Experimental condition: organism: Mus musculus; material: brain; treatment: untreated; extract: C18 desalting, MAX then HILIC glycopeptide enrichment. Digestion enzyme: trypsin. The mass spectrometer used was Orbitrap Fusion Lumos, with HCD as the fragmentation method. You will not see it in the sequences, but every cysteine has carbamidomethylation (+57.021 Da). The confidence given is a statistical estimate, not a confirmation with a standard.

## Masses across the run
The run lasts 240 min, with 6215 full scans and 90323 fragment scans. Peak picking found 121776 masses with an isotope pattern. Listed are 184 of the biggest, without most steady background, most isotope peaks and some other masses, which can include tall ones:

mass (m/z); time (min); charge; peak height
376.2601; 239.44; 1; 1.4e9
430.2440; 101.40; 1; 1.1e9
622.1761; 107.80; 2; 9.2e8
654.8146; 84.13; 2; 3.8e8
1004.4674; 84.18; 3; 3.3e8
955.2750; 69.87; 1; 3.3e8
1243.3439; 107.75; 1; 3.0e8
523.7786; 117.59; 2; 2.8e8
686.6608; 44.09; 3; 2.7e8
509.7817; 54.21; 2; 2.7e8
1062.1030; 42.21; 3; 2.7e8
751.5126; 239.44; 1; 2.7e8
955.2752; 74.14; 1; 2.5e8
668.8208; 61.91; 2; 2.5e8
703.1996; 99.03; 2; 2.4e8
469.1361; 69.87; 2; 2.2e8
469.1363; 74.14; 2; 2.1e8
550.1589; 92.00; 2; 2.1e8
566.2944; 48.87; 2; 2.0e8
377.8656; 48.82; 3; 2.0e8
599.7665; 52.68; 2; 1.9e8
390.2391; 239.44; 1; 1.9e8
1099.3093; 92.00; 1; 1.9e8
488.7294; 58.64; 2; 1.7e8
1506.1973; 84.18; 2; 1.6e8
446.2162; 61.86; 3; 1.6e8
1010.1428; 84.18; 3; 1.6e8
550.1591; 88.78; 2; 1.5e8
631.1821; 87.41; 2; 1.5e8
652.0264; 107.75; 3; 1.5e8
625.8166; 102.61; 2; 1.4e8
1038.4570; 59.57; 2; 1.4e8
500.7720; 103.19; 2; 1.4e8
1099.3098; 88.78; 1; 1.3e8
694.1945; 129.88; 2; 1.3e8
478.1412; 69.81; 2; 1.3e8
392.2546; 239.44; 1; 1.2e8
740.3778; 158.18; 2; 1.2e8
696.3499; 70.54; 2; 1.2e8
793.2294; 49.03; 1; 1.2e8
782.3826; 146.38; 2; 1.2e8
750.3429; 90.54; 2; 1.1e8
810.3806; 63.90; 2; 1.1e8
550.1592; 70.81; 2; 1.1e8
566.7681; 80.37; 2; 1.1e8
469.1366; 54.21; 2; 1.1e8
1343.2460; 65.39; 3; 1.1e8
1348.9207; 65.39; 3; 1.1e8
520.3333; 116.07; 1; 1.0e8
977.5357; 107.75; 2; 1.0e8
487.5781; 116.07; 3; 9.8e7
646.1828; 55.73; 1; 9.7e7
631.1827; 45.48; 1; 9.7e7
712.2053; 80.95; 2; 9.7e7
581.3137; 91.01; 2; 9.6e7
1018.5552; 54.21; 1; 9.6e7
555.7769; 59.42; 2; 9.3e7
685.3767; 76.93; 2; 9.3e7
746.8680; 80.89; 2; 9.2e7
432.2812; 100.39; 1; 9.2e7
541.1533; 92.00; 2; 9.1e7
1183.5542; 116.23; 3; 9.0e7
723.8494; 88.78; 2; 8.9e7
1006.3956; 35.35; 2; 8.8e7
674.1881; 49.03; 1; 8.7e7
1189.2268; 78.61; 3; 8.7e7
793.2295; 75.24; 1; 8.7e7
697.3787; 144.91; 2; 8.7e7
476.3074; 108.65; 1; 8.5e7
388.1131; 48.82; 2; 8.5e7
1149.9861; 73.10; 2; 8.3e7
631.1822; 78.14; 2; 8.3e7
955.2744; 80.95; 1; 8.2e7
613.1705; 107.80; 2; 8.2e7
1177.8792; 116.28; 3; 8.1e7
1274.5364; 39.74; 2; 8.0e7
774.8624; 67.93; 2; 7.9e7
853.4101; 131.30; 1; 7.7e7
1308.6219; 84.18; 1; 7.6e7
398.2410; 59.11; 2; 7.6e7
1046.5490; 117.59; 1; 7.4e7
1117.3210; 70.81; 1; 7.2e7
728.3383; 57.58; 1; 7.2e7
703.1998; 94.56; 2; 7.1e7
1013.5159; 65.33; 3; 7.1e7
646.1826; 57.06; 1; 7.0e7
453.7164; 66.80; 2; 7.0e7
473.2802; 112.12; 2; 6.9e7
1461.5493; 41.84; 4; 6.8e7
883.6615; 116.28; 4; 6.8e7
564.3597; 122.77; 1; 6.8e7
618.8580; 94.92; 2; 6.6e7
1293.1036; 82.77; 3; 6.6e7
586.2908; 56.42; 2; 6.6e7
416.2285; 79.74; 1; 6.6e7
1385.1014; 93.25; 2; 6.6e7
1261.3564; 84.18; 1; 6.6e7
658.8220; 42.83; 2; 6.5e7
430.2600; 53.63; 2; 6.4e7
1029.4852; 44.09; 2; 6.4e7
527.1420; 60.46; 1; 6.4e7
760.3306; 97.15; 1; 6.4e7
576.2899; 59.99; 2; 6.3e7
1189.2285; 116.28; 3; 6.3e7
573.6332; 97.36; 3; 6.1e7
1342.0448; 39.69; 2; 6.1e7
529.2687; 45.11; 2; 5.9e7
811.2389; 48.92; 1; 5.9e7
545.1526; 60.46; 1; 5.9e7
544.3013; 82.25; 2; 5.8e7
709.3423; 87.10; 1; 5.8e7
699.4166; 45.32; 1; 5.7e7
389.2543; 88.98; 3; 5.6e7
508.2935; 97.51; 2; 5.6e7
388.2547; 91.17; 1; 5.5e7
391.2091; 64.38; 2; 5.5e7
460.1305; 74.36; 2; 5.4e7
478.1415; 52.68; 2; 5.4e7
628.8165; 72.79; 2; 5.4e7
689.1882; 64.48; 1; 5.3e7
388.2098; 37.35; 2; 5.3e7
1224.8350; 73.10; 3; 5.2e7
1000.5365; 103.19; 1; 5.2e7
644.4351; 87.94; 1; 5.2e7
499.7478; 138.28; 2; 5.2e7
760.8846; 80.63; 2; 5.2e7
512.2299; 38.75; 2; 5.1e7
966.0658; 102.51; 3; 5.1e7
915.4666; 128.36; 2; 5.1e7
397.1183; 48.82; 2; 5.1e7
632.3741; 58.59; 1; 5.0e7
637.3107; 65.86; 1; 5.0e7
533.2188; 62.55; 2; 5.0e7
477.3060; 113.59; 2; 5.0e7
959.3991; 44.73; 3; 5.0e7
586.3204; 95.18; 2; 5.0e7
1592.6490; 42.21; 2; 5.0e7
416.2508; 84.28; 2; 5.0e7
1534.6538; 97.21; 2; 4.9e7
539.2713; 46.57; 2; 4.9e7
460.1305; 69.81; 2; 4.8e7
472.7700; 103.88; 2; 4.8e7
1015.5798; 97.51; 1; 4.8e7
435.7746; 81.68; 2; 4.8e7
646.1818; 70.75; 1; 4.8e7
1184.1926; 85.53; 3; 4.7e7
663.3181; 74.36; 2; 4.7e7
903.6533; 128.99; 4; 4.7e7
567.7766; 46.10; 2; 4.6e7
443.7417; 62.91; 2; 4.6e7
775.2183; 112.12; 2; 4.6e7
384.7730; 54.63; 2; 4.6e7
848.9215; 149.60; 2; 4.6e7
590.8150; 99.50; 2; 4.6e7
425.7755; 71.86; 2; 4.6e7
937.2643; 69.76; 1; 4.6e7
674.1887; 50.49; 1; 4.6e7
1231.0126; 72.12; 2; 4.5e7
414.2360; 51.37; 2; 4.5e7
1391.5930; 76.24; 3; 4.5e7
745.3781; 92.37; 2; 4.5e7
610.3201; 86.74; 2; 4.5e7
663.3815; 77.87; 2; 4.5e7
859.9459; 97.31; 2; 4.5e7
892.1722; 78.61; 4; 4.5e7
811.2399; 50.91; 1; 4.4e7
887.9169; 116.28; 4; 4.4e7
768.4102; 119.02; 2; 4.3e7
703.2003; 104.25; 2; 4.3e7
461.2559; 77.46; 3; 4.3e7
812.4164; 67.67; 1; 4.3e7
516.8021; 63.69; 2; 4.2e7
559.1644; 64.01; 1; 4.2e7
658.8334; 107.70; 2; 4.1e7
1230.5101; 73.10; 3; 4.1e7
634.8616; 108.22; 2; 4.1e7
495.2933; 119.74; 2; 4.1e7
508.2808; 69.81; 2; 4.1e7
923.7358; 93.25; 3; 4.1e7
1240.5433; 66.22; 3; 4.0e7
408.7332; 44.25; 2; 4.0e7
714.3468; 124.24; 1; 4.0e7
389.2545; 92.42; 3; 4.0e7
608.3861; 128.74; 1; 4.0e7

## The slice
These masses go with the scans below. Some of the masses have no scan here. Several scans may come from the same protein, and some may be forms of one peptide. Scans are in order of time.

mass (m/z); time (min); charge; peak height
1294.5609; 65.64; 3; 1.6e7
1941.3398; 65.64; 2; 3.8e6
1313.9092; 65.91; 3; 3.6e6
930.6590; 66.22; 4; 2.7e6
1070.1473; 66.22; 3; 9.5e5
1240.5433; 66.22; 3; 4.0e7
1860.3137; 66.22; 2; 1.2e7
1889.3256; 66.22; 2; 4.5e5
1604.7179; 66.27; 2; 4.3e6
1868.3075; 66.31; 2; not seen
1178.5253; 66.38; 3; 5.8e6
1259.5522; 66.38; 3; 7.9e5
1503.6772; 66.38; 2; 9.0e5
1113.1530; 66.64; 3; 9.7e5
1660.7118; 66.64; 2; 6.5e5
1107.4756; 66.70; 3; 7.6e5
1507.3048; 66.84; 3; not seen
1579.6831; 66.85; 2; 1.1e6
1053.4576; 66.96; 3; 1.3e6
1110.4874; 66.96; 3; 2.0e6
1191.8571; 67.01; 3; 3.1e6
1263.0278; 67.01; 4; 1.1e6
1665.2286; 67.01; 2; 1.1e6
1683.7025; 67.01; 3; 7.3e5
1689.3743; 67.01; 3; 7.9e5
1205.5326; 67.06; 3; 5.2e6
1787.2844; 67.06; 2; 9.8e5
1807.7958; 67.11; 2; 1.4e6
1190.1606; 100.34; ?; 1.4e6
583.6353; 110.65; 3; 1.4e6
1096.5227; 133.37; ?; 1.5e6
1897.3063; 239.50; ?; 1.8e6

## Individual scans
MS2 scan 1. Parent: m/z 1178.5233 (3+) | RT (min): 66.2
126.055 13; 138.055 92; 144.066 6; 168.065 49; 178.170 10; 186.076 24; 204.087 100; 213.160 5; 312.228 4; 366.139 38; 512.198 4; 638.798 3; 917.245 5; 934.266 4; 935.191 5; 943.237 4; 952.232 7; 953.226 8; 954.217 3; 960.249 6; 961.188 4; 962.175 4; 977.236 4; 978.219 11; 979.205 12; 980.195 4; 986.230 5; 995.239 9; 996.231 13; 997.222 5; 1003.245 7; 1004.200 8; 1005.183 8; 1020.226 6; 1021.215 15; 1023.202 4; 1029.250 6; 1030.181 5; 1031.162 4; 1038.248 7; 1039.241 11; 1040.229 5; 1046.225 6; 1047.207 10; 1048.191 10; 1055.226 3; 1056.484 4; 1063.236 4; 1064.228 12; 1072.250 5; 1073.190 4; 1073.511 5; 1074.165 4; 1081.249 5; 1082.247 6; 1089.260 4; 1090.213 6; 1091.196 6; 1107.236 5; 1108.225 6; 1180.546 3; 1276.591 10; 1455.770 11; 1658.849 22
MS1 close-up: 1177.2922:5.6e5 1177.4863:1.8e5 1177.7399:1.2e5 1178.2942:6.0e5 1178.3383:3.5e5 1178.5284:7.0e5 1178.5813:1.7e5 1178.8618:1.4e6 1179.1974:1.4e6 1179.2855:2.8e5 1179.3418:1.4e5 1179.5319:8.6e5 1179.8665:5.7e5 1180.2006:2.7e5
Suggested sequence: VLVAPPSEEANTTK plus an N-glycan near 2077 Da; its composition is open, taking the precursor as the M+1 isotope peak [0.90]
From: Excitatory amino acid transporter 2 (Slc1a2, P43006)
Matched peaks:
| m/z | ion |
|---|---|
| 138.06 | ox HexNAc fragment |
| 144.07 | ox HexNAc fragment |
| 168.07 | ox HexNAc-2H2O |
| 186.08 | ox HexNAc-H2O |
| 204.09 | ox HexNAc |
| 213.16 | b2 |
| 312.23 | b3 |
| 366.14 | ox HexHexNAc |
| 512.20 | ox HexHexNAcFuc |
| 1056.48 | y10-NH3 |
| 1073.51 | y10 |
| 1455.77 | Y0 |
| 1658.85 | Y1 |

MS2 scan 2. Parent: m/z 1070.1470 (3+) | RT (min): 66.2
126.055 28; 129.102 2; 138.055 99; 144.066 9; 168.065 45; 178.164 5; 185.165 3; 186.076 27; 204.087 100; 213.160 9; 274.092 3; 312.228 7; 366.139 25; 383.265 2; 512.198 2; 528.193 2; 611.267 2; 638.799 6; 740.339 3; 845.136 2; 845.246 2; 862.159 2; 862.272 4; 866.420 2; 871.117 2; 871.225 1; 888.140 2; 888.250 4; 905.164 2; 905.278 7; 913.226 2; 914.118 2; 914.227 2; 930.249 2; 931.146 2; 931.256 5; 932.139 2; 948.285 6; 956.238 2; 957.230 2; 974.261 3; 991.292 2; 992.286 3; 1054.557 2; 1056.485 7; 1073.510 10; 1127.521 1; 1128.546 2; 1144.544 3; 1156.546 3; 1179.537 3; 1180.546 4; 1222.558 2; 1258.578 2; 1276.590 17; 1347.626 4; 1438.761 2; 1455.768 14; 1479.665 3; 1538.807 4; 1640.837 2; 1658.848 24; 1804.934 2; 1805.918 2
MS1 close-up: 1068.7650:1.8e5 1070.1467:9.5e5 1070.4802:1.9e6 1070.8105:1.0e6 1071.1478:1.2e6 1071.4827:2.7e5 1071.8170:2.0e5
Suggested sequence: VLVAPPSEEANTTK with an N-glycan of about 1753 Da, composition not settled [0.90]
From: Excitatory amino acid transporter 2 (Slc1a2, P43006)
Matched peaks:
| m/z | ion |
|---|---|
| 129.10 | y1-H2O |
| 138.06 | ox HexNAc fragment |
| 144.07 | ox HexNAc fragment |
| 168.07 | ox HexNAc-2H2O |
| 185.17 | a2 |
| 186.08 | ox HexNAc-H2O |
| 204.09 | ox HexNAc |
| 213.16 | b2 |
| 312.23 | b3 |
| 366.14 | ox HexHexNAc |
| 383.27 | b4 |
| 512.20 | ox HexHexNAcFuc |
| 528.19 | ox Hex2HexNAc |
| 611.27 | int(PPSEEA) |
| 1056.49 | y10-NH3 |
| 1073.51 | y10 |
| 1127.52 | y11-NH3 |
| 1144.54 | y11 |
| 1455.77 | Y0 |
| 1658.85 | Y1 |

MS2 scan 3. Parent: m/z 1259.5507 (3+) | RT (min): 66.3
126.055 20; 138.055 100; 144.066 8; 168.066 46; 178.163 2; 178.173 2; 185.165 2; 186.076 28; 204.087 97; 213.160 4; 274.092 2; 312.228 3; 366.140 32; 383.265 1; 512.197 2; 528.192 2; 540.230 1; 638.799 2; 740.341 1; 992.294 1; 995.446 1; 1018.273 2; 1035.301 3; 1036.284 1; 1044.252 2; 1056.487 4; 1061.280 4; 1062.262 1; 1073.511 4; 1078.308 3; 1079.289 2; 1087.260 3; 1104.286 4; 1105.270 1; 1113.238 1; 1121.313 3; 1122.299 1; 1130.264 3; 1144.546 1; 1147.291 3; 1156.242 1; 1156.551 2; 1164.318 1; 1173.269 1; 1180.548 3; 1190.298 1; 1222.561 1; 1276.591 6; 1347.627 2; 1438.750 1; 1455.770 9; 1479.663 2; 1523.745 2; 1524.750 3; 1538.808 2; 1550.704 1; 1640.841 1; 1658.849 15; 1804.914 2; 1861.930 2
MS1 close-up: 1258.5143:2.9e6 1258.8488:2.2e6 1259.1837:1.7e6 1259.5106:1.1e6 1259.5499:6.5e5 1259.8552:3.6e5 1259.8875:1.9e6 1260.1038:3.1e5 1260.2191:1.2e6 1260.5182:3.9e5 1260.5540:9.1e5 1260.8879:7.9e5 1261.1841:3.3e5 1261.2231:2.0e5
Suggested sequence: VLVAPPSEEANTTK plus an N-glycan near 2321 Da; its composition is open [0.90]
From: Excitatory amino acid transporter 2 (Slc1a2, P43006)
Matched peaks:
| m/z | ion |
|---|---|
| 138.06 | ox HexNAc fragment |
| 144.07 | ox HexNAc fragment |
| 168.07 | ox HexNAc-2H2O |
| 185.17 | a2 |
| 186.08 | ox HexNAc-H2O |
| 204.09 | ox HexNAc |
| 213.16 | b2 |
| 312.23 | b3 |
| 366.14 | ox HexHexNAc |
| 383.27 | b4 |
| 512.20 | ox HexHexNAcFuc |
| 528.19 | ox Hex2HexNAc |
| 540.23 | int(PPSEE) |
| 1056.49 | y10-NH3 |
| 1073.51 | y10 |
| 1144.55 | y11 |
| 1455.77 | Y0 |
| 1658.85 | Y1 |
| 1804.91 | Y1+Fuc |
| 1861.93 | Y2 |

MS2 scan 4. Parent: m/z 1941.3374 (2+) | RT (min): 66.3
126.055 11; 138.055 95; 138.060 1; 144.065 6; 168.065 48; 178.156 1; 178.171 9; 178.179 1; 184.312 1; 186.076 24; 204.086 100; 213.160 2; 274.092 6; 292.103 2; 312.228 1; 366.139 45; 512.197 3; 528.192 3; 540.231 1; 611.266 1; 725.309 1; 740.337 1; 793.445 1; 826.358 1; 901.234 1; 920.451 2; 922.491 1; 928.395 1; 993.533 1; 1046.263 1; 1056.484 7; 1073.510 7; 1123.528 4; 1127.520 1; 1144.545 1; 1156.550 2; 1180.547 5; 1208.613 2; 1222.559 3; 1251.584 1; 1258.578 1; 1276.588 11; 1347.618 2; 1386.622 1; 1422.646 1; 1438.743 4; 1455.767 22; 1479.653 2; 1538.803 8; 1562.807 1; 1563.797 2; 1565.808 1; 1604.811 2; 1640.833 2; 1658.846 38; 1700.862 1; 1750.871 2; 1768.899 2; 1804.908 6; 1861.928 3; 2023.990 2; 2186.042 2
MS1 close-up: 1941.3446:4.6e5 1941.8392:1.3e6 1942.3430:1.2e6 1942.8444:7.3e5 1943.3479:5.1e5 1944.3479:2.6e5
Suggested sequence: VLVAPPSEEANTTK, glycosylated (about 2426 Da of glycan, composition uncertain) [0.90]
From: Excitatory amino acid transporter 2 (Slc1a2, P43006)
Matched peaks:
| m/z | ion |
|---|---|
| 138.06 | ox HexNAc fragment |
| 144.07 | ox HexNAc fragment |
| 168.07 | ox HexNAc-2H2O |
| 186.08 | ox HexNAc-H2O |
| 204.09 | ox HexNAc |
| 213.16 | b2 |
| 312.23 | b3 |
| 366.14 | ox HexHexNAc |
| 512.20 | ox HexHexNAcFuc |
| 528.19 | ox Hex2HexNAc |
| 540.23 | int(PPSEE) |
| 611.27 | int(PPSEEA) |
| 793.45 | b8 |
| 922.49 | b9 |
| 993.53 | b10 |
| 1056.48 | y10-NH3 |
| 1073.51 | y10 |
| 1127.52 | y11-NH3 |
| 1144.55 | y11 |
| 1208.61 | b12 |
| 1455.77 | Y0 |
| 1658.85 | Y1 |
| 1804.91 | Y1+Fuc |
| 1861.93 | Y2 |
| 2023.99 | Y3 |
| 2186.04 | Y4 |

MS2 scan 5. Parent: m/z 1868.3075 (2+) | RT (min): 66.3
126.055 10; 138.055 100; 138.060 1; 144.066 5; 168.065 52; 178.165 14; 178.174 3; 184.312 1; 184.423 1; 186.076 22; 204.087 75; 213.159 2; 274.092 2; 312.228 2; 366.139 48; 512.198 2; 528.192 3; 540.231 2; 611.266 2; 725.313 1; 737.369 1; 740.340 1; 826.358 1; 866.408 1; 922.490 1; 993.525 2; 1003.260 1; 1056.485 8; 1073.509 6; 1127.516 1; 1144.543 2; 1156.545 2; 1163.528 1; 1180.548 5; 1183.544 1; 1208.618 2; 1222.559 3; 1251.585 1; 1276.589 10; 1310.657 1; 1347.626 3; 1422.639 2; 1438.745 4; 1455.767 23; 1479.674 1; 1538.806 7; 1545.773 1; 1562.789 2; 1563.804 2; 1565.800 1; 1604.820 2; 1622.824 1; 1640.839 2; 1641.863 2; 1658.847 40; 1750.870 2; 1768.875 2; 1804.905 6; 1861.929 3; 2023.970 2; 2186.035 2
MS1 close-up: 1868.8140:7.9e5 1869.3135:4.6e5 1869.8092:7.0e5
Suggested sequence: VLVAPPSEEANTTK, glycosylated (about 2280 Da of glycan, composition uncertain) [0.90]
From: Excitatory amino acid transporter 2 (Slc1a2, P43006)
Matched peaks:
| m/z | ion |
|---|---|
| 138.06 | ox HexNAc fragment |
| 144.07 | ox HexNAc fragment |
| 168.07 | ox HexNAc-2H2O |
| 186.08 | ox HexNAc-H2O |
| 204.09 | ox HexNAc |
| 213.16 | b2 |
| 312.23 | b3 |
| 366.14 | ox HexHexNAc |
| 512.20 | ox HexHexNAcFuc |
| 528.19 | ox Hex2HexNAc |
| 540.23 | int(PPSEE) |
| 611.27 | int(PPSEEA) |
| 922.49 | b9 |
| 993.53 | b10 |
| 1056.49 | y10-NH3 |
| 1073.51 | y10 |
| 1127.52 | y11-NH3 |
| 1144.54 | y11 |
| 1208.62 | b12 |
| 1455.77 | Y0 |
| 1658.85 | Y1 |
| 1804.91 | Y1+Fuc |
| 1861.93 | Y2 |
| 2023.97 | Y3 |
| 2186.04 | Y4 |

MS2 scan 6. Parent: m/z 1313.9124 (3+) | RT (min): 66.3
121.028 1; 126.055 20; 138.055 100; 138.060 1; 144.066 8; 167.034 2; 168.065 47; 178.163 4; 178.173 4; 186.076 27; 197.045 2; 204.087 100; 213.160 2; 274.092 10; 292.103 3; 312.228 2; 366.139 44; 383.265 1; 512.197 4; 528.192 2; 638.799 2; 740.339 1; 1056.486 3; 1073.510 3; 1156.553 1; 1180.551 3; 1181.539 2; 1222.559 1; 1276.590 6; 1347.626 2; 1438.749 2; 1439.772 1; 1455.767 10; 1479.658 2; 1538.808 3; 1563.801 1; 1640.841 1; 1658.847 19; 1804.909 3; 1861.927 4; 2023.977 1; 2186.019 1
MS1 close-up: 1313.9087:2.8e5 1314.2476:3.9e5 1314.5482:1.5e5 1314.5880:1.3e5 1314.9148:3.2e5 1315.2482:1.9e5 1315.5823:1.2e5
Suggested sequence: VLVAPPSEEANTTK plus an N-glycan near 2483 Da; its composition is open, taking the precursor as the M+1 isotope peak [0.90]
From: Excitatory amino acid transporter 2 (Slc1a2, P43006)
Matched peaks:
| m/z | ion |
|---|---|
| 138.06 | ox HexNAc fragment |
| 144.07 | ox HexNAc fragment |
| 168.07 | ox HexNAc-2H2O |
| 186.08 | ox HexNAc-H2O |
| 204.09 | ox HexNAc |
| 213.16 | b2 |
| 312.23 | b3 |
| 366.14 | ox HexHexNAc |
| 383.27 | b4 |
| 512.20 | ox HexHexNAcFuc |
| 528.19 | ox Hex2HexNAc |
| 1056.49 | y10-NH3 |
| 1073.51 | y10 |
| 1455.77 | Y0 |
| 1658.85 | Y1 |
| 1804.91 | Y1+Fuc |
| 1861.93 | Y2 |
| 2023.98 | Y3 |
| 2186.02 | Y4 |

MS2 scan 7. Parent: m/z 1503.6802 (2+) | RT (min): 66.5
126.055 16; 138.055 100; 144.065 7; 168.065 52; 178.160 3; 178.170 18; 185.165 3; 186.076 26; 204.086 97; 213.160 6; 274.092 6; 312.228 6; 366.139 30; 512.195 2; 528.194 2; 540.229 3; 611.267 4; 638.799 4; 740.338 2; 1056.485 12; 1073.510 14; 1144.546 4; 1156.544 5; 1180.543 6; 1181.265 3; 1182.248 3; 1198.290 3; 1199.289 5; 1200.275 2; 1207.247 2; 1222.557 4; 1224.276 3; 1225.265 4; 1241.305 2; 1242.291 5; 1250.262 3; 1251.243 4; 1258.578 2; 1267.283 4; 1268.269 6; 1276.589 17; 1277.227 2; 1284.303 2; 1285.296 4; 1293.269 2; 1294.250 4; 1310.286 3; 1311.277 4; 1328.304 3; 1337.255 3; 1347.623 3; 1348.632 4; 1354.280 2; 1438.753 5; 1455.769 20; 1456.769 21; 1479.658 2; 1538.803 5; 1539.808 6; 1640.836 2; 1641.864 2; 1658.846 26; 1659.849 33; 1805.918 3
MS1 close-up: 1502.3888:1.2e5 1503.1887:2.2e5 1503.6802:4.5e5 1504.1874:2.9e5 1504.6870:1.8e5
Suggested sequence: VLVAPPSEEANTTK carrying about 1550 Da of N-glycan of unsettled composition, taking the precursor as the M+1 isotope peak [0.90]
From: Excitatory amino acid transporter 2 (Slc1a2, P43006)
Matched peaks:
| m/z | ion |
|---|---|
| 138.06 | ox HexNAc fragment |
| 144.07 | ox HexNAc fragment |
| 168.07 | ox HexNAc-2H2O |
| 185.17 | a2 |
| 186.08 | ox HexNAc-H2O |
| 204.09 | ox HexNAc |
| 213.16 | b2 |
| 312.23 | b3 |
| 366.14 | ox HexHexNAc |
| 512.20 | ox HexHexNAcFuc |
| 528.19 | ox Hex2HexNAc |
| 540.23 | int(PPSEE) |
| 611.27 | int(PPSEEA) |
| 1056.49 | y10-NH3 |
| 1073.51 | y10 |
| 1144.55 | y11 |
| 1455.77 | Y0 |
| 1456.77 | Y0 M+1 |
| 1658.85 | Y1 |
| 1659.85 | Y1 M+1 |

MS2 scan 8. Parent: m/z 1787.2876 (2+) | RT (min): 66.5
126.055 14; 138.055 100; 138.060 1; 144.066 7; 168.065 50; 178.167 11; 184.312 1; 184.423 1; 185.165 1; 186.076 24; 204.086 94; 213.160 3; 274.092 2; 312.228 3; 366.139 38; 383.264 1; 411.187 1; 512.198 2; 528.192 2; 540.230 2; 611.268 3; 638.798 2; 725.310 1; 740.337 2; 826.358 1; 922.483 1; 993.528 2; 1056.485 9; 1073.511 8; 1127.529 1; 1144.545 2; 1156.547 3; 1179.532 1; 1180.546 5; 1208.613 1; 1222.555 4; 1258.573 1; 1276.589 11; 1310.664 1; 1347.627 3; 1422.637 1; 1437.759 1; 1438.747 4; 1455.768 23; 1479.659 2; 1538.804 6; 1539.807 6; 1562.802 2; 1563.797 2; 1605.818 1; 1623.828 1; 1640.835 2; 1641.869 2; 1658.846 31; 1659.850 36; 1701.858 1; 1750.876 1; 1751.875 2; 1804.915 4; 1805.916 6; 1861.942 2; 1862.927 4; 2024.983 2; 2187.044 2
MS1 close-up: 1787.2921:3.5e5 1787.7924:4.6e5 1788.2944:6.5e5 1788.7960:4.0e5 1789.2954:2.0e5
Suggested sequence: VLVAPPSEEANTTK with an N-glycan of about 2118 Da, composition not settled [0.90]
From: Excitatory amino acid transporter 2 (Slc1a2, P43006)
Matched peaks:
| m/z | ion |
|---|---|
| 138.06 | ox HexNAc fragment |
| 144.07 | ox HexNAc fragment |
| 168.07 | ox HexNAc-2H2O |
| 185.17 | a2 |
| 186.08 | ox HexNAc-H2O |
| 204.09 | ox HexNAc |
| 213.16 | b2 |
| 312.23 | b3 |
| 366.14 | ox HexHexNAc |
| 383.26 | b4 |
| 411.19 | int(PPSE) |
| 512.20 | ox HexHexNAcFuc |
| 528.19 | ox Hex2HexNAc |
| 540.23 | int(PPSEE) |
| 611.27 | int(PPSEEA) |
| 922.48 | b9 |
| 993.53 | b10 |
| 1056.49 | y10-NH3 |
| 1073.51 | y10 |
| 1127.53 | y11-NH3 |
| 1144.55 | y11 |
| 1208.61 | b12 |
| 1455.77 | Y0 |
| 1658.85 | Y1 |
| 1659.85 | Y1 M+1 |
| 1804.92 | Y1+Fuc |
| 1805.92 | Y1+Fuc M+1 |

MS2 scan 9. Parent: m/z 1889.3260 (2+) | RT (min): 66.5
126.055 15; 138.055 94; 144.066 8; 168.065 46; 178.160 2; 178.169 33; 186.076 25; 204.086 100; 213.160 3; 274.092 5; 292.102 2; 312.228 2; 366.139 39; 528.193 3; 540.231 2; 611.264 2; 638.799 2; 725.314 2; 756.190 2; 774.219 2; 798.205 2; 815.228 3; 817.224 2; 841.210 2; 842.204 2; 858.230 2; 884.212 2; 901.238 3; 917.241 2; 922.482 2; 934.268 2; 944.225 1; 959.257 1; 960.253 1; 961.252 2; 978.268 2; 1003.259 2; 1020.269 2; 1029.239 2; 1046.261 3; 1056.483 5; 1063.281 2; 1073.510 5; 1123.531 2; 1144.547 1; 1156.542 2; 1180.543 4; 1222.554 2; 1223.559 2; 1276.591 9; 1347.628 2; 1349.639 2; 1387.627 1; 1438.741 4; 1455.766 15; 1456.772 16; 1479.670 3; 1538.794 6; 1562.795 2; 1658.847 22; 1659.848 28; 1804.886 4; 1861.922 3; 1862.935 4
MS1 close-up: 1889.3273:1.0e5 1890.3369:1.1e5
Suggested sequence: VLVAPPSEEANTTK with an N-glycan of about 2321 Da, composition not settled, taking the precursor as the M+1 isotope peak [0.90]
From: Excitatory amino acid transporter 2 (Slc1a2, P43006)
Matched peaks:
| m/z | ion |
|---|---|
| 138.06 | ox HexNAc fragment |
| 144.07 | ox HexNAc fragment |
| 168.07 | ox HexNAc-2H2O |
| 186.08 | ox HexNAc-H2O |
| 204.09 | ox HexNAc |
| 213.16 | b2 |
| 312.23 | b3 |
| 366.14 | ox HexHexNAc |
| 528.19 | ox Hex2HexNAc |
| 540.23 | int(PPSEE) |
| 611.26 | int(PPSEEA) |
| 922.48 | b9 |
| 1056.48 | y10-NH3 |
| 1073.51 | y10 |
| 1144.55 | y11 |
| 1455.77 | Y0 |
| 1456.77 | Y0 M+1 |
| 1658.85 | Y1 |
| 1659.85 | Y1 M+1 |
| 1861.92 | Y2 |
| 1862.94 | Y2 M+1 |

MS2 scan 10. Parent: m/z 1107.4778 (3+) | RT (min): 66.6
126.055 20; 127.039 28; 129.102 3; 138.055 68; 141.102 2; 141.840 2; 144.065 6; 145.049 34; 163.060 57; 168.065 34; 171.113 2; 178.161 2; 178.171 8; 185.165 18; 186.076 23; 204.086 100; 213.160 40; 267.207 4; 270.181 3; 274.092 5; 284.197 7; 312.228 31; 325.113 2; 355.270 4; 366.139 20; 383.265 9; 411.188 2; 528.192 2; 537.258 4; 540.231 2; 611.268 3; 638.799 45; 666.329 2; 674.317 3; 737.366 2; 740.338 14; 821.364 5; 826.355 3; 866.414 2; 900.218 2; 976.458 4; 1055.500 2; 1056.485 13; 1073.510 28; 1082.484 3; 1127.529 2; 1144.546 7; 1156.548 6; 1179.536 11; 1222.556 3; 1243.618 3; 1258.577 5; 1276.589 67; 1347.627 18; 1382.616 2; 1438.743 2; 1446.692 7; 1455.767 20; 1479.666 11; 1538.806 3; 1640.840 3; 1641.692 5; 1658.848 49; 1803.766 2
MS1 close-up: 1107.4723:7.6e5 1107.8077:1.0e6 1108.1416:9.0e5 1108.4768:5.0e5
Suggested sequence: VLVAPPSEEANTTK, glycosylated (about 1865 Da of glycan, composition uncertain) [0.90]
From: Excitatory amino acid transporter 2 (Slc1a2, P43006)
Matched peaks:
| m/z | ion |
|---|---|
| 129.10 | y1-H2O |
| 138.06 | ox HexNAc fragment |
| 144.07 | ox HexNAc fragment |
| 168.07 | ox HexNAc-2H2O |
| 171.11 | int(VA) |
| 185.17 | a2 |
| 186.08 | ox HexNAc-H2O |
| 204.09 | ox HexNAc |
| 213.16 | b2 |
| 284.20 | int(LVA) |
| 312.23 | b3 |
| 355.27 | a4 |
| 366.14 | ox HexHexNAc |
| 383.27 | b4 |
| 411.19 | int(PPSE) |
| 528.19 | ox Hex2HexNAc |
| 537.26 | y10^2 |
| 540.23 | int(PPSEE) |
| 611.27 | int(PPSEEA) |
| 976.46 | y9 |
| 1055.50 | y10-H2O |
| 1056.49 | y10-NH3 |
| 1073.51 | y10 |
| 1127.53 | y11-NH3 |
| 1144.55 | y11 |
| 1243.62 | y12 |
| 1455.77 | Y0 |
| 1658.85 | Y1 |

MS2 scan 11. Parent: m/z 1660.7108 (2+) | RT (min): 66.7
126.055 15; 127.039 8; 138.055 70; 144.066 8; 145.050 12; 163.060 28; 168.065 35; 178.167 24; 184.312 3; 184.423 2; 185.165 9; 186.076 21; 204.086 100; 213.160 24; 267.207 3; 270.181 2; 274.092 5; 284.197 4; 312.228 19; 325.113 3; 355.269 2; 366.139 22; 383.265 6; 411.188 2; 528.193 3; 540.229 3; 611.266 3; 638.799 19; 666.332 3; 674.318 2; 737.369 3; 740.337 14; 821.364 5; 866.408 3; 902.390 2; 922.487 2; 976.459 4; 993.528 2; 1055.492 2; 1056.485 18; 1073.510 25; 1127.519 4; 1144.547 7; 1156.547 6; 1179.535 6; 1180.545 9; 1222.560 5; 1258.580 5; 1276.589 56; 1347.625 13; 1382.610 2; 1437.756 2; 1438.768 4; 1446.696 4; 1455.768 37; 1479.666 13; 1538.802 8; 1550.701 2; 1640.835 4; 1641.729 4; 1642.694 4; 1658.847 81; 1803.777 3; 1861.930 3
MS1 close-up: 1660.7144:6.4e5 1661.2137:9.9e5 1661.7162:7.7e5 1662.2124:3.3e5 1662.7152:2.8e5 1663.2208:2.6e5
Suggested sequence: VLVAPPSEEANTTK, glycosylated (about 1865 Da of glycan, composition uncertain) [0.90]
From: Excitatory amino acid transporter 2 (Slc1a2, P43006)
Matched peaks:
| m/z | ion |
|---|---|
| 138.06 | ox HexNAc fragment |
| 144.07 | ox HexNAc fragment |
| 168.07 | ox HexNAc-2H2O |
| 185.17 | a2 |
| 186.08 | ox HexNAc-H2O |
| 204.09 | ox HexNAc |
| 213.16 | b2 |
| 284.20 | int(LVA) |
| 312.23 | b3 |
| 355.27 | a4 |
| 366.14 | ox HexHexNAc |
| 383.27 | b4 |
| 411.19 | int(PPSE) |
| 528.19 | ox Hex2HexNAc |
| 540.23 | int(PPSEE) |
| 611.27 | int(PPSEEA) |
| 922.49 | b9 |
| 976.46 | y9 |
| 993.53 | b10 |
| 1055.49 | y10-H2O |
| 1056.49 | y10-NH3 |
| 1073.51 | y10 |
| 1127.52 | y11-NH3 |
| 1144.55 | y11 |
| 1455.77 | Y0 |
| 1658.85 | Y1 |
| 1861.93 | Y2 |

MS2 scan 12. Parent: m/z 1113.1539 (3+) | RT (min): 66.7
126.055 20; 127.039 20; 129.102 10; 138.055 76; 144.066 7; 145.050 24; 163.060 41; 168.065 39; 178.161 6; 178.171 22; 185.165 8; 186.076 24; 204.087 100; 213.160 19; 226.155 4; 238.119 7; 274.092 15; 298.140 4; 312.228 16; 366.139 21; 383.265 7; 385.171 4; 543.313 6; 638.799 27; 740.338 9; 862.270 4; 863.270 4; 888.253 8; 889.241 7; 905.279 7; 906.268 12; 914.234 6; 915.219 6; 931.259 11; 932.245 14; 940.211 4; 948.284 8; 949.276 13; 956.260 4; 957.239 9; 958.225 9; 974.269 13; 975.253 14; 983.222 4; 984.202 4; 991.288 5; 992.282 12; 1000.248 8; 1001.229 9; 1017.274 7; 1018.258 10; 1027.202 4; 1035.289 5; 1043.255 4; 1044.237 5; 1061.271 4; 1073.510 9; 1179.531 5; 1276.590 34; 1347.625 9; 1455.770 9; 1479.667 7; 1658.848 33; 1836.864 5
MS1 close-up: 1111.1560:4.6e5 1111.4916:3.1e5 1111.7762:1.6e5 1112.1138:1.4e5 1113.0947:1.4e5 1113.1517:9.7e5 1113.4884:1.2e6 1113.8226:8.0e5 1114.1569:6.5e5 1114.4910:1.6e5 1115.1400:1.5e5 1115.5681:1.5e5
Suggested sequence: VLVAPPSEEANTTK, glycosylated (about 1882 Da of glycan, composition uncertain) [0.90]
From: Excitatory amino acid transporter 2 (Slc1a2, P43006)
Matched peaks:
| m/z | ion |
|---|---|
| 129.10 | y1-H2O |
| 138.06 | ox HexNAc fragment |
| 144.07 | ox HexNAc fragment |
| 168.07 | ox HexNAc-2H2O |
| 185.17 | a2 |
| 186.08 | ox HexNAc-H2O |
| 204.09 | ox HexNAc |
| 213.16 | b2 |
| 274.09 | ox NeuAc-H2O |
| 312.23 | b3 |
| 366.14 | ox HexHexNAc |
| 383.27 | b4 |
| 1073.51 | y10 |
| 1455.77 | Y0 |
| 1658.85 | Y1 |

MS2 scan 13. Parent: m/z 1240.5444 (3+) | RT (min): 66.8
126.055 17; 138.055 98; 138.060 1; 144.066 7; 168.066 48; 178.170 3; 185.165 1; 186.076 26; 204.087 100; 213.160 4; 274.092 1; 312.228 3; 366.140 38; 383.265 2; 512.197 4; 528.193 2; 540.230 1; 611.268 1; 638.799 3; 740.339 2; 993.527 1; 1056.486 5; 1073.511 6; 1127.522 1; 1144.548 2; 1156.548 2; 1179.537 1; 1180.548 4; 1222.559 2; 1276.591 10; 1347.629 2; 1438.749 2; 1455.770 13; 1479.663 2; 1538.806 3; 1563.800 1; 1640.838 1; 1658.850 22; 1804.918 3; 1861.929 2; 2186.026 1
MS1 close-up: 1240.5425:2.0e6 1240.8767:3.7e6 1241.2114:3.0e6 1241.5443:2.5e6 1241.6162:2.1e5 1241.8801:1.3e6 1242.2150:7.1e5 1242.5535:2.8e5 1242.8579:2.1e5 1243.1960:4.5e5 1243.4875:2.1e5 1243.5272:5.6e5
Suggested sequence: VLVAPPSEEANTTK carrying about 2264 Da of N-glycan of unsettled composition [0.90]
From: Excitatory amino acid transporter 2 (Slc1a2, P43006)
Matched peaks:
| m/z | ion |
|---|---|
| 138.06 | ox HexNAc fragment |
| 144.07 | ox HexNAc fragment |
| 168.07 | ox HexNAc-2H2O |
| 185.17 | a2 |
| 186.08 | ox HexNAc-H2O |
| 204.09 | ox HexNAc |
| 213.16 | b2 |
| 312.23 | b3 |
| 366.14 | ox HexHexNAc |
| 383.27 | b4 |
| 512.20 | ox HexHexNAcFuc |
| 528.19 | ox Hex2HexNAc |
| 540.23 | int(PPSEE) |
| 611.27 | int(PPSEEA) |
| 993.53 | b10 |
| 1056.49 | y10-NH3 |
| 1073.51 | y10 |
| 1127.52 | y11-NH3 |
| 1144.55 | y11 |
| 1455.77 | Y0 |
| 1658.85 | Y1 |
| 1804.92 | Y1+Fuc |
| 1861.93 | Y2 |
| 2186.03 | Y4 |

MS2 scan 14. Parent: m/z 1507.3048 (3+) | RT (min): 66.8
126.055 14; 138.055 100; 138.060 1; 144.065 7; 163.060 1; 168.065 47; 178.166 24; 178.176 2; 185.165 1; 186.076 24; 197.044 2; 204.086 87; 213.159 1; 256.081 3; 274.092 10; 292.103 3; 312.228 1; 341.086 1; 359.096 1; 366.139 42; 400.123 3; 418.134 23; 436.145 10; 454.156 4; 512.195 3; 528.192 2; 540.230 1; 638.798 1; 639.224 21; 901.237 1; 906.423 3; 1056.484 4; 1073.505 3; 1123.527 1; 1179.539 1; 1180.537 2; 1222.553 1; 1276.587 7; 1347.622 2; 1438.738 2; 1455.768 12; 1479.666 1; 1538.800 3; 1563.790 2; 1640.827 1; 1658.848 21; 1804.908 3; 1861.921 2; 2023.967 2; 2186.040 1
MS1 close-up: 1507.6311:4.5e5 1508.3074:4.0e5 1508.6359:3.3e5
Suggested sequence: VLVAPPSEEANTTK carrying about 3064 Da of N-glycan of unsettled composition [0.90]
From: Excitatory amino acid transporter 2 (Slc1a2, P43006)
Matched peaks:
| m/z | ion |
|---|---|
| 138.06 | ox HexNAc fragment |
| 144.07 | ox HexNAc fragment |
| 168.07 | ox HexNAc-2H2O |
| 185.17 | a2 |
| 186.08 | ox HexNAc-H2O |
| 204.09 | ox HexNAc |
| 213.16 | b2 |
| 274.09 | ox NeuAc-H2O |
| 292.10 | ox NeuAc |
| 312.23 | b3 |
| 366.14 | ox HexHexNAc |
| 528.19 | ox Hex2HexNAc |
| 540.23 | int(PPSEE) |
| 1056.48 | y10-NH3 |
| 1073.51 | y10 |
| 1455.77 | Y0 |
| 1658.85 | Y1 |
| 1861.92 | Y2 |
| 2023.97 | Y3 |
| 2186.04 | Y4 |

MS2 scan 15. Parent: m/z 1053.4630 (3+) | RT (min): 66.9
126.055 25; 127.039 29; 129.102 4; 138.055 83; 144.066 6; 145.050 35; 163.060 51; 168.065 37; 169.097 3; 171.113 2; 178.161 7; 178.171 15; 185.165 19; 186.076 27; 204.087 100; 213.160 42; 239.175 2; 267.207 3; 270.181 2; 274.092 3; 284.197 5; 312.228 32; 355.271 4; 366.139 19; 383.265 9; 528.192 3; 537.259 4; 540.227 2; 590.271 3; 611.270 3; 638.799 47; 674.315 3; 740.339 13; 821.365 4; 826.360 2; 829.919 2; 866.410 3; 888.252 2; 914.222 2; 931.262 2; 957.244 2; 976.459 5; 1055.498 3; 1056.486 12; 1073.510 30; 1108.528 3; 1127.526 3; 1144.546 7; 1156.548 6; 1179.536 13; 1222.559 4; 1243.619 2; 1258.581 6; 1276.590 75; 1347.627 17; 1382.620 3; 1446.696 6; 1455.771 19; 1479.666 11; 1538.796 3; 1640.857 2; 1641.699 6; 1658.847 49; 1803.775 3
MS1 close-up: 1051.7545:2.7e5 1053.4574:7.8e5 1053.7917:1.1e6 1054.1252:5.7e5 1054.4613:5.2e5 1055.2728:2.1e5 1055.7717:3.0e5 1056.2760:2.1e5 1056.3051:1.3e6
Suggested sequence: VLVAPPSEEANTTK plus an N-glycan near 1703 Da; its composition is open [0.90]
From: Excitatory amino acid transporter 2 (Slc1a2, P43006)
Matched peaks:
| m/z | ion |
|---|---|
| 129.10 | y1-H2O |
| 138.06 | ox HexNAc fragment |
| 144.07 | ox HexNAc fragment |
| 168.07 | ox HexNAc-2H2O |
| 169.10 | int(AP) |
| 171.11 | int(VA) |
| 185.17 | a2 |
| 186.08 | ox HexNAc-H2O |
| 204.09 | ox HexNAc |
| 213.16 | b2 |
| 284.20 | int(LVA) |
| 312.23 | b3 |
| 355.27 | a4 |
| 366.14 | ox HexHexNAc |
| 383.27 | b4 |
| 528.19 | ox Hex2HexNAc |
| 537.26 | y10^2 |
| 540.23 | int(PPSEE) |
| 611.27 | int(PPSEEA) |
| 976.46 | y9 |
| 1055.50 | y10-H2O |
| 1056.49 | y10-NH3 |
| 1073.51 | y10 |
| 1127.53 | y11-NH3 |
| 1144.55 | y11 |
| 1243.62 | y12 |
| 1455.77 | Y0 |
| 1658.85 | Y1 |

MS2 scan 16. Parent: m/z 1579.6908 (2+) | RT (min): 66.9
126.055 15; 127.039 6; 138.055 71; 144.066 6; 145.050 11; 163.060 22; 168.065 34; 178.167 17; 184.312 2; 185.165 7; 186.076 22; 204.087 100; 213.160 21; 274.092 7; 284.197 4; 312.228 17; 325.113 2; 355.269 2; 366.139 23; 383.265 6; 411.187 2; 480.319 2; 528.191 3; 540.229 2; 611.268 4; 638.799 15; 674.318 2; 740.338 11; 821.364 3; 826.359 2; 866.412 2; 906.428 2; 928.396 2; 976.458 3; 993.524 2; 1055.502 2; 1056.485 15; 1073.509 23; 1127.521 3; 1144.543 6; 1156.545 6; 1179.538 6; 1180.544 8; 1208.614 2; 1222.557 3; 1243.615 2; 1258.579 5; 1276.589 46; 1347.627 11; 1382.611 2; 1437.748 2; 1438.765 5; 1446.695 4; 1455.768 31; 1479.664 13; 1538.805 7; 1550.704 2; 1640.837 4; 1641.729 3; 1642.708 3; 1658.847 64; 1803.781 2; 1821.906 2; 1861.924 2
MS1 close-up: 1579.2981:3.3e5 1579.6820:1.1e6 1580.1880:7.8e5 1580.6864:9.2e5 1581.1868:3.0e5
Suggested sequence: VLVAPPSEEANTTK with an N-glycan of about 1703 Da, composition not settled [0.90]
From: Excitatory amino acid transporter 2 (Slc1a2, P43006)
Matched peaks:
| m/z | ion |
|---|---|
| 138.06 | ox HexNAc fragment |
| 144.07 | ox HexNAc fragment |
| 168.07 | ox HexNAc-2H2O |
| 185.17 | a2 |
| 186.08 | ox HexNAc-H2O |
| 204.09 | ox HexNAc |
| 213.16 | b2 |
| 284.20 | int(LVA) |
| 312.23 | b3 |
| 355.27 | a4 |
| 366.14 | ox HexHexNAc |
| 383.27 | b4 |
| 411.19 | int(PPSE) |
| 480.32 | b5 |
| 528.19 | ox Hex2HexNAc |
| 540.23 | int(PPSEE) |
| 611.27 | int(PPSEEA) |
| 976.46 | y9 |
| 993.52 | b10 |
| 1055.50 | y10-H2O |
| 1056.49 | y10-NH3 |
| 1073.51 | y10 |
| 1127.52 | y11-NH3 |
| 1144.54 | y11 |
| 1208.61 | b12 |
| 1243.62 | y12 |
| 1455.77 | Y0 |
| 1658.85 | Y1 |
| 1861.92 | Y2 |

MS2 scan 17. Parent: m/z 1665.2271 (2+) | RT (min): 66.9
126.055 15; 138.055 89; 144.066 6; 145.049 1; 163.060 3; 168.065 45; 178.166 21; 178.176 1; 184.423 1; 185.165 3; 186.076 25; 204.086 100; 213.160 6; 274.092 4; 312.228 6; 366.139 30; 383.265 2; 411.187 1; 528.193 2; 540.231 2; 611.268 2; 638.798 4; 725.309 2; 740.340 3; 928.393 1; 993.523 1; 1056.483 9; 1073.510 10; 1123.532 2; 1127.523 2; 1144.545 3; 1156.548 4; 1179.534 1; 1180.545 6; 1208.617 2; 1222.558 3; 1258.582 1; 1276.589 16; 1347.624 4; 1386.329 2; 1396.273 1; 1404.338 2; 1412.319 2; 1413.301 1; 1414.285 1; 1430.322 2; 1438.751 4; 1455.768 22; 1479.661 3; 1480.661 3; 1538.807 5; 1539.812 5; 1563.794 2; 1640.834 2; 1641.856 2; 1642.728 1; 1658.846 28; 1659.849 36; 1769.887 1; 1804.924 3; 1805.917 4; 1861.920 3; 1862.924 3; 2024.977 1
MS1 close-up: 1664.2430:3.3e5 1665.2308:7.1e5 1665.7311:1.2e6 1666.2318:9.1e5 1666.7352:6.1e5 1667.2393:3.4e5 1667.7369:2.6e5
Suggested sequence: VLVAPPSEEANTTK with an N-glycan of about 1874 Da, composition not settled [0.90]
From: Excitatory amino acid transporter 2 (Slc1a2, P43006)
Matched peaks:
| m/z | ion |
|---|---|
| 138.06 | ox HexNAc fragment |
| 144.07 | ox HexNAc fragment |
| 168.07 | ox HexNAc-2H2O |
| 185.17 | a2 |
| 186.08 | ox HexNAc-H2O |
| 204.09 | ox HexNAc |
| 213.16 | b2 |
| 312.23 | b3 |
| 366.14 | ox HexHexNAc |
| 383.27 | b4 |
| 411.19 | int(PPSE) |
| 528.19 | ox Hex2HexNAc |
| 540.23 | int(PPSEE) |
| 611.27 | int(PPSEEA) |
| 993.52 | b10 |
| 1056.48 | y10-NH3 |
| 1073.51 | y10 |
| 1127.52 | y11-NH3 |
| 1144.55 | y11 |
| 1208.62 | b12 |
| 1455.77 | Y0 |
| 1658.85 | Y1 |
| 1659.85 | Y1 M+1 |
| 1861.92 | Y2 |
| 1862.92 | Y2 M+1 |

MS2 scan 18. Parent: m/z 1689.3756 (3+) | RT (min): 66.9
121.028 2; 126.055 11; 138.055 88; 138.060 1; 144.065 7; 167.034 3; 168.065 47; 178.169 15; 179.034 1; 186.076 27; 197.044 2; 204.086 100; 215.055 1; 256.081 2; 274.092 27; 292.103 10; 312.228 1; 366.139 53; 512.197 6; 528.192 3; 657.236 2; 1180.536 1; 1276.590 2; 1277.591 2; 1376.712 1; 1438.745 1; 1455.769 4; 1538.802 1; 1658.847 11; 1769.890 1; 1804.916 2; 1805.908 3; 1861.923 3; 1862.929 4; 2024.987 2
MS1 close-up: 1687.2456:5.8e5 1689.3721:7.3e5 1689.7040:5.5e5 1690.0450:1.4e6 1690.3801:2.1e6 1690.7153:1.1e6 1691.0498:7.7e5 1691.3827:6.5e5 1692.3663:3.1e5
Suggested sequence: unassigned

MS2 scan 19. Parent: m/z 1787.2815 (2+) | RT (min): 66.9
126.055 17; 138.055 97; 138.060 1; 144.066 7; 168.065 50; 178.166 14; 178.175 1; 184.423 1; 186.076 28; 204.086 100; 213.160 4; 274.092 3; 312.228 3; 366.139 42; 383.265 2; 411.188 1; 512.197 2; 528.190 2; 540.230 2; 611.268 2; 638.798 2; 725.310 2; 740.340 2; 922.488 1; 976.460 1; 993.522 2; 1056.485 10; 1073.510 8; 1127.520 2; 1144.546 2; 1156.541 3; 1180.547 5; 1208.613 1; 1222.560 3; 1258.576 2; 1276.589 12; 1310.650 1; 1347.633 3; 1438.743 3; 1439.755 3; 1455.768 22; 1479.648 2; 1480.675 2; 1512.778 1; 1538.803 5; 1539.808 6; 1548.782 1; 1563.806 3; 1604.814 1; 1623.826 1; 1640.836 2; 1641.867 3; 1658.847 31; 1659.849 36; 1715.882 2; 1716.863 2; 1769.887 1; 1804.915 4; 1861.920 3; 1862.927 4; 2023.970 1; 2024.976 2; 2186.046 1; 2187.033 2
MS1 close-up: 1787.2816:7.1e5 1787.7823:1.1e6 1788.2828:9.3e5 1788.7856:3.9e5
Suggested sequence: VLVAPPSEEANTTK carrying about 2118 Da of N-glycan of unsettled composition [0.90]
From: Excitatory amino acid transporter 2 (Slc1a2, P43006)
Matched peaks:
| m/z | ion |
|---|---|
| 138.06 | ox HexNAc fragment |
| 144.07 | ox HexNAc fragment |
| 168.07 | ox HexNAc-2H2O |
| 186.08 | ox HexNAc-H2O |
| 204.09 | ox HexNAc |
| 213.16 | b2 |
| 312.23 | b3 |
| 366.14 | ox HexHexNAc |
| 383.27 | b4 |
| 411.19 | int(PPSE) |
| 512.20 | ox HexHexNAcFuc |
| 528.19 | ox Hex2HexNAc |
| 540.23 | int(PPSEE) |
| 611.27 | int(PPSEEA) |
| 922.49 | b9 |
| 976.46 | y9 |
| 993.52 | b10 |
| 1056.49 | y10-NH3 |
| 1073.51 | y10 |
| 1127.52 | y11-NH3 |
| 1144.55 | y11 |
| 1208.61 | b12 |
| 1455.77 | Y0 |
| 1658.85 | Y1 |
| 1659.85 | Y1 M+1 |
| 1804.92 | Y1+Fuc |
| 1861.92 | Y2 |
| 1862.93 | Y2 M+1 |
| 2023.97 | Y3 |
| 2024.98 | Y3 M+1 |
| 2186.05 | Y4 |
| 2187.03 | Y4 M+1 |

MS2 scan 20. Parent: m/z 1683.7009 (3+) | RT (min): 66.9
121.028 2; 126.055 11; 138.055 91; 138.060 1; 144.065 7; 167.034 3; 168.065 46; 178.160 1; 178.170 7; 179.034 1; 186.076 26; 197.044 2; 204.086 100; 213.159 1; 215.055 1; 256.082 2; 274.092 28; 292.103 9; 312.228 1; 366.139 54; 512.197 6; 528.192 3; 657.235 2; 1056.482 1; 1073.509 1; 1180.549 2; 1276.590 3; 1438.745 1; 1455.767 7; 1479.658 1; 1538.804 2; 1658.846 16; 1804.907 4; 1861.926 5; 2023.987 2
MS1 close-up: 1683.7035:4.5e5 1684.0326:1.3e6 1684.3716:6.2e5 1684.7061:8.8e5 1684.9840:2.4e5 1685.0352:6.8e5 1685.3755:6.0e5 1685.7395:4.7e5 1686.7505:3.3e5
Suggested sequence: VLVAPPSEEANTTK plus an N-glycan near 3592 Da; its composition is open, taking the precursor as the M+1 isotope peak [0.90]
From: Excitatory amino acid transporter 2 (Slc1a2, P43006)
Matched peaks:
| m/z | ion |
|---|---|
| 138.06 | ox HexNAc fragment |
| 144.07 | ox HexNAc fragment |
| 168.07 | ox HexNAc-2H2O |
| 186.08 | ox HexNAc-H2O |
| 204.09 | ox HexNAc |
| 213.16 | b2 |
| 274.09 | ox NeuAc-H2O |
| 292.10 | ox NeuAc |
| 312.23 | b3 |
| 366.14 | ox HexHexNAc |
| 512.20 | ox HexHexNAcFuc |
| 528.19 | ox Hex2HexNAc |
| 657.24 | ox HexHexNAcNeuAc |
| 1056.48 | y10-NH3 |
| 1073.51 | y10 |
| 1455.77 | Y0 |
| 1658.85 | Y1 |
| 1804.91 | Y1+Fuc |
| 1861.93 | Y2 |
| 2023.99 | Y3 |

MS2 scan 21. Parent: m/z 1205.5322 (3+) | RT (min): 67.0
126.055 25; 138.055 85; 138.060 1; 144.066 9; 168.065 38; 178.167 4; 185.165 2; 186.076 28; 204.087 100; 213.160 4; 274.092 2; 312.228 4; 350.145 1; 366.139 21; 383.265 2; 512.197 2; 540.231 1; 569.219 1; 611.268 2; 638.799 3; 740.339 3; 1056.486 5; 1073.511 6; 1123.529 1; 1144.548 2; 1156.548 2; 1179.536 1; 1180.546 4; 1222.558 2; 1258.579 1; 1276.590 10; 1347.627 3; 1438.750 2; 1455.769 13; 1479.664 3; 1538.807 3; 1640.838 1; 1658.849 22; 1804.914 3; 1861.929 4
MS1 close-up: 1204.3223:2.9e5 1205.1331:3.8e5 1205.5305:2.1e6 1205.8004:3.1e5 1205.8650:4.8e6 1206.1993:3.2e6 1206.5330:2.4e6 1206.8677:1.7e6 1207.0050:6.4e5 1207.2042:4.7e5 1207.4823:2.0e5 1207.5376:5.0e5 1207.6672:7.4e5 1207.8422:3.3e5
Suggested sequence: VLVAPPSEEANTTK plus an N-glycan near 2159 Da; its composition is open [0.90]
From: Excitatory amino acid transporter 2 (Slc1a2, P43006)
Matched peaks:
| m/z | ion |
|---|---|
| 138.06 | ox HexNAc fragment |
| 144.07 | ox HexNAc fragment |
| 168.07 | ox HexNAc-2H2O |
| 185.17 | a2 |
| 186.08 | ox HexNAc-H2O |
| 204.09 | ox HexNAc |
| 213.16 | b2 |
| 312.23 | b3 |
| 366.14 | ox HexHexNAc |
| 383.27 | b4 |
| 512.20 | ox HexHexNAcFuc |
| 540.23 | int(PPSEE) |
| 611.27 | int(PPSEEA) |
| 1056.49 | y10-NH3 |
| 1073.51 | y10 |
| 1144.55 | y11 |
| 1455.77 | Y0 |
| 1658.85 | Y1 |
| 1804.91 | Y1+Fuc |
| 1861.93 | Y2 |

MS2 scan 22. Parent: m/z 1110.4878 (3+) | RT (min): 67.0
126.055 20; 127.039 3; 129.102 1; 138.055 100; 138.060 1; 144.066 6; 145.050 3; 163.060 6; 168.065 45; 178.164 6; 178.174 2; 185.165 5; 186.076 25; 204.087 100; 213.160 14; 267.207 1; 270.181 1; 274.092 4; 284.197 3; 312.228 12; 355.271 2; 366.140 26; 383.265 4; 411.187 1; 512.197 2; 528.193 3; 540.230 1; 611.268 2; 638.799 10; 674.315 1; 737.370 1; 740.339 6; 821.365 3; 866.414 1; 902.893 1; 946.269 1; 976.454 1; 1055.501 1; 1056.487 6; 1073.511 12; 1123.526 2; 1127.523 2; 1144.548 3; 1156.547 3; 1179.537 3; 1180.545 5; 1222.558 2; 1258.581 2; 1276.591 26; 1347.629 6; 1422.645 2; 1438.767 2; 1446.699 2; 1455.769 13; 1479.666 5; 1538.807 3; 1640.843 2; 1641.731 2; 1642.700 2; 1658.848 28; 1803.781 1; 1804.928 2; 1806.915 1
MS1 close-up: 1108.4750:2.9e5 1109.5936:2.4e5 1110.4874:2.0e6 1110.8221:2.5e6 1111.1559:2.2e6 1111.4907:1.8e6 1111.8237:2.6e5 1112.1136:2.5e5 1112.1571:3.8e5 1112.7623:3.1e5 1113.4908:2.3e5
Suggested sequence: VLVAPPSEEANTTK carrying about 1874 Da of N-glycan of unsettled composition [0.90]
From: Excitatory amino acid transporter 2 (Slc1a2, P43006)
Matched peaks:
| m/z | ion |
|---|---|
| 129.10 | y1-H2O |
| 138.06 | ox HexNAc fragment |
| 144.07 | ox HexNAc fragment |
| 168.07 | ox HexNAc-2H2O |
| 185.17 | a2 |
| 186.08 | ox HexNAc-H2O |
| 204.09 | ox HexNAc |
| 213.16 | b2 |
| 284.20 | int(LVA) |
| 312.23 | b3 |
| 355.27 | a4 |
| 366.14 | ox HexHexNAc |
| 383.27 | b4 |
| 411.19 | int(PPSE) |
| 512.20 | ox HexHexNAcFuc |
| 528.19 | ox Hex2HexNAc |
| 540.23 | int(PPSEE) |
| 611.27 | int(PPSEEA) |
| 976.45 | y9 |
| 1055.50 | y10-H2O |
| 1056.49 | y10-NH3 |
| 1073.51 | y10 |
| 1127.52 | y11-NH3 |
| 1144.55 | y11 |
| 1455.77 | Y0 |
| 1658.85 | Y1 |

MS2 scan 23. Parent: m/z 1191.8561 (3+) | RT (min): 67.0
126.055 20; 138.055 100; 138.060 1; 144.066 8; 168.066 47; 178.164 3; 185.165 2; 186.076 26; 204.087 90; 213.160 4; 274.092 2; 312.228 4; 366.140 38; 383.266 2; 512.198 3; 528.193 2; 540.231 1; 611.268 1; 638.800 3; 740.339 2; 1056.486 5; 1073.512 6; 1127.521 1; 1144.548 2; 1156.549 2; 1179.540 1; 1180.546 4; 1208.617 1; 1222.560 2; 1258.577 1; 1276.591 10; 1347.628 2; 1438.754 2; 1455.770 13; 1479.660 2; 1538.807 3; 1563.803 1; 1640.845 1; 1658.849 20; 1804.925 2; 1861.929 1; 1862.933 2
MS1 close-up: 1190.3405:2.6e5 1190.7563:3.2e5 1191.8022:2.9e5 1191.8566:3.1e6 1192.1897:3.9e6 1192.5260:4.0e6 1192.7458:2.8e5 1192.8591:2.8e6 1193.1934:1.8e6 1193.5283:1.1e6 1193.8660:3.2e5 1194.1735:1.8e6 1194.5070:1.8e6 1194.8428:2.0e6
Suggested sequence: VLVAPPSEEANTTK plus an N-glycan near 2118 Da; its composition is open [0.90]
From: Excitatory amino acid transporter 2 (Slc1a2, P43006)
Matched peaks:
| m/z | ion |
|---|---|
| 138.06 | ox HexNAc fragment |
| 144.07 | ox HexNAc fragment |
| 168.07 | ox HexNAc-2H2O |
| 185.17 | a2 |
| 186.08 | ox HexNAc-H2O |
| 204.09 | ox HexNAc |
| 213.16 | b2 |
| 312.23 | b3 |
| 366.14 | ox HexHexNAc |
| 383.27 | b4 |
| 512.20 | ox HexHexNAcFuc |
| 528.19 | ox Hex2HexNAc |
| 540.23 | int(PPSEE) |
| 611.27 | int(PPSEEA) |
| 1056.49 | y10-NH3 |
| 1073.51 | y10 |
| 1127.52 | y11-NH3 |
| 1144.55 | y11 |
| 1208.62 | b12 |
| 1455.77 | Y0 |
| 1658.85 | Y1 |
| 1861.93 | Y2 |
| 1862.93 | Y2 M+1 |

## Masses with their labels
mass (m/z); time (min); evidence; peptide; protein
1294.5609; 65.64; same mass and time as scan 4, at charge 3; VLVAPPSEEANTTK with an N-glycan of about 2426 Da, composition not settled; Slc1a2
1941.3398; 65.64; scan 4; VLVAPPSEEANTTK plus an N-glycan near 2426 Da; its composition is open; Slc1a2
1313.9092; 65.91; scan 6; VLVAPPSEEANTTK plus an N-glycan near 2483 Da; its composition is open, taking the precursor as the M+1 isotope peak; Slc1a2
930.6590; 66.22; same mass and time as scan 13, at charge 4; VLVAPPSEEANTTK carrying about 2264 Da of N-glycan of unsettled composition; Slc1a2
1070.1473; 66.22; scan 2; VLVAPPSEEANTTK plus an N-glycan near 1753 Da; its composition is open; Slc1a2
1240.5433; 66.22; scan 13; VLVAPPSEEANTTK, glycosylated (about 2264 Da of glycan, composition uncertain); Slc1a2
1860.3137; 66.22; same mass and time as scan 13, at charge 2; VLVAPPSEEANTTK, glycosylated (about 2264 Da of glycan, composition uncertain); Slc1a2
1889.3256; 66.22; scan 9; VLVAPPSEEANTTK carrying about 2321 Da of N-glycan of unsettled composition, taking the precursor as the M+1 isotope peak; Slc1a2
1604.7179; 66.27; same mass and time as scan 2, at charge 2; VLVAPPSEEANTTK plus an N-glycan near 1753 Da; its composition is open; Slc1a2
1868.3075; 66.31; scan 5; VLVAPPSEEANTTK plus an N-glycan near 2280 Da; its composition is open; Slc1a2
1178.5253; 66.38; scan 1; VLVAPPSEEANTTK carrying about 2077 Da of N-glycan of unsettled composition, taking the precursor as the M+1 isotope peak; Slc1a2
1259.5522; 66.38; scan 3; VLVAPPSEEANTTK plus an N-glycan near 2321 Da; its composition is open; Slc1a2
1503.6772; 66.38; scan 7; VLVAPPSEEANTTK carrying about 1550 Da of N-glycan of unsettled composition, taking the precursor as the M+1 isotope peak; Slc1a2
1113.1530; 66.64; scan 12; VLVAPPSEEANTTK with an N-glycan of about 1882 Da, composition not settled; Slc1a2
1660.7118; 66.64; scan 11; VLVAPPSEEANTTK plus an N-glycan near 1865 Da; its composition is open; Slc1a2
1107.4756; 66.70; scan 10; VLVAPPSEEANTTK plus an N-glycan near 1865 Da; its composition is open; Slc1a2
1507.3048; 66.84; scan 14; VLVAPPSEEANTTK plus an N-glycan near 3064 Da; its composition is open; Slc1a2
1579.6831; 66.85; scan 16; VLVAPPSEEANTTK carrying about 1703 Da of N-glycan of unsettled composition; Slc1a2
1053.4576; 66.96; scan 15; VLVAPPSEEANTTK, glycosylated (about 1703 Da of glycan, composition uncertain); Slc1a2
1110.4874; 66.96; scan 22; VLVAPPSEEANTTK carrying about 1874 Da of N-glycan of unsettled composition; Slc1a2
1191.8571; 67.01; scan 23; VLVAPPSEEANTTK carrying about 2118 Da of N-glycan of unsettled composition; Slc1a2
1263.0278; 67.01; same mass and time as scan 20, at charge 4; VLVAPPSEEANTTK with an N-glycan of about 3592 Da, composition not settled, taking the precursor as the M+1 isotope peak; Slc1a2
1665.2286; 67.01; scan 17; VLVAPPSEEANTTK carrying about 1874 Da of N-glycan of unsettled composition; Slc1a2
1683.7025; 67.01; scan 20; VLVAPPSEEANTTK with an N-glycan of about 3592 Da, composition not settled, taking the precursor as the M+1 isotope peak; Slc1a2
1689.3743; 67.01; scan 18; unknown; -
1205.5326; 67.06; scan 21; VLVAPPSEEANTTK carrying about 2159 Da of N-glycan of unsettled composition; Slc1a2
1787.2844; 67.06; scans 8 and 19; VLVAPPSEEANTTK plus an N-glycan near 2118 Da; its composition is open; Slc1a2
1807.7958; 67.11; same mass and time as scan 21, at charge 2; VLVAPPSEEANTTK carrying about 2159 Da of N-glycan of unsettled composition; Slc1a2
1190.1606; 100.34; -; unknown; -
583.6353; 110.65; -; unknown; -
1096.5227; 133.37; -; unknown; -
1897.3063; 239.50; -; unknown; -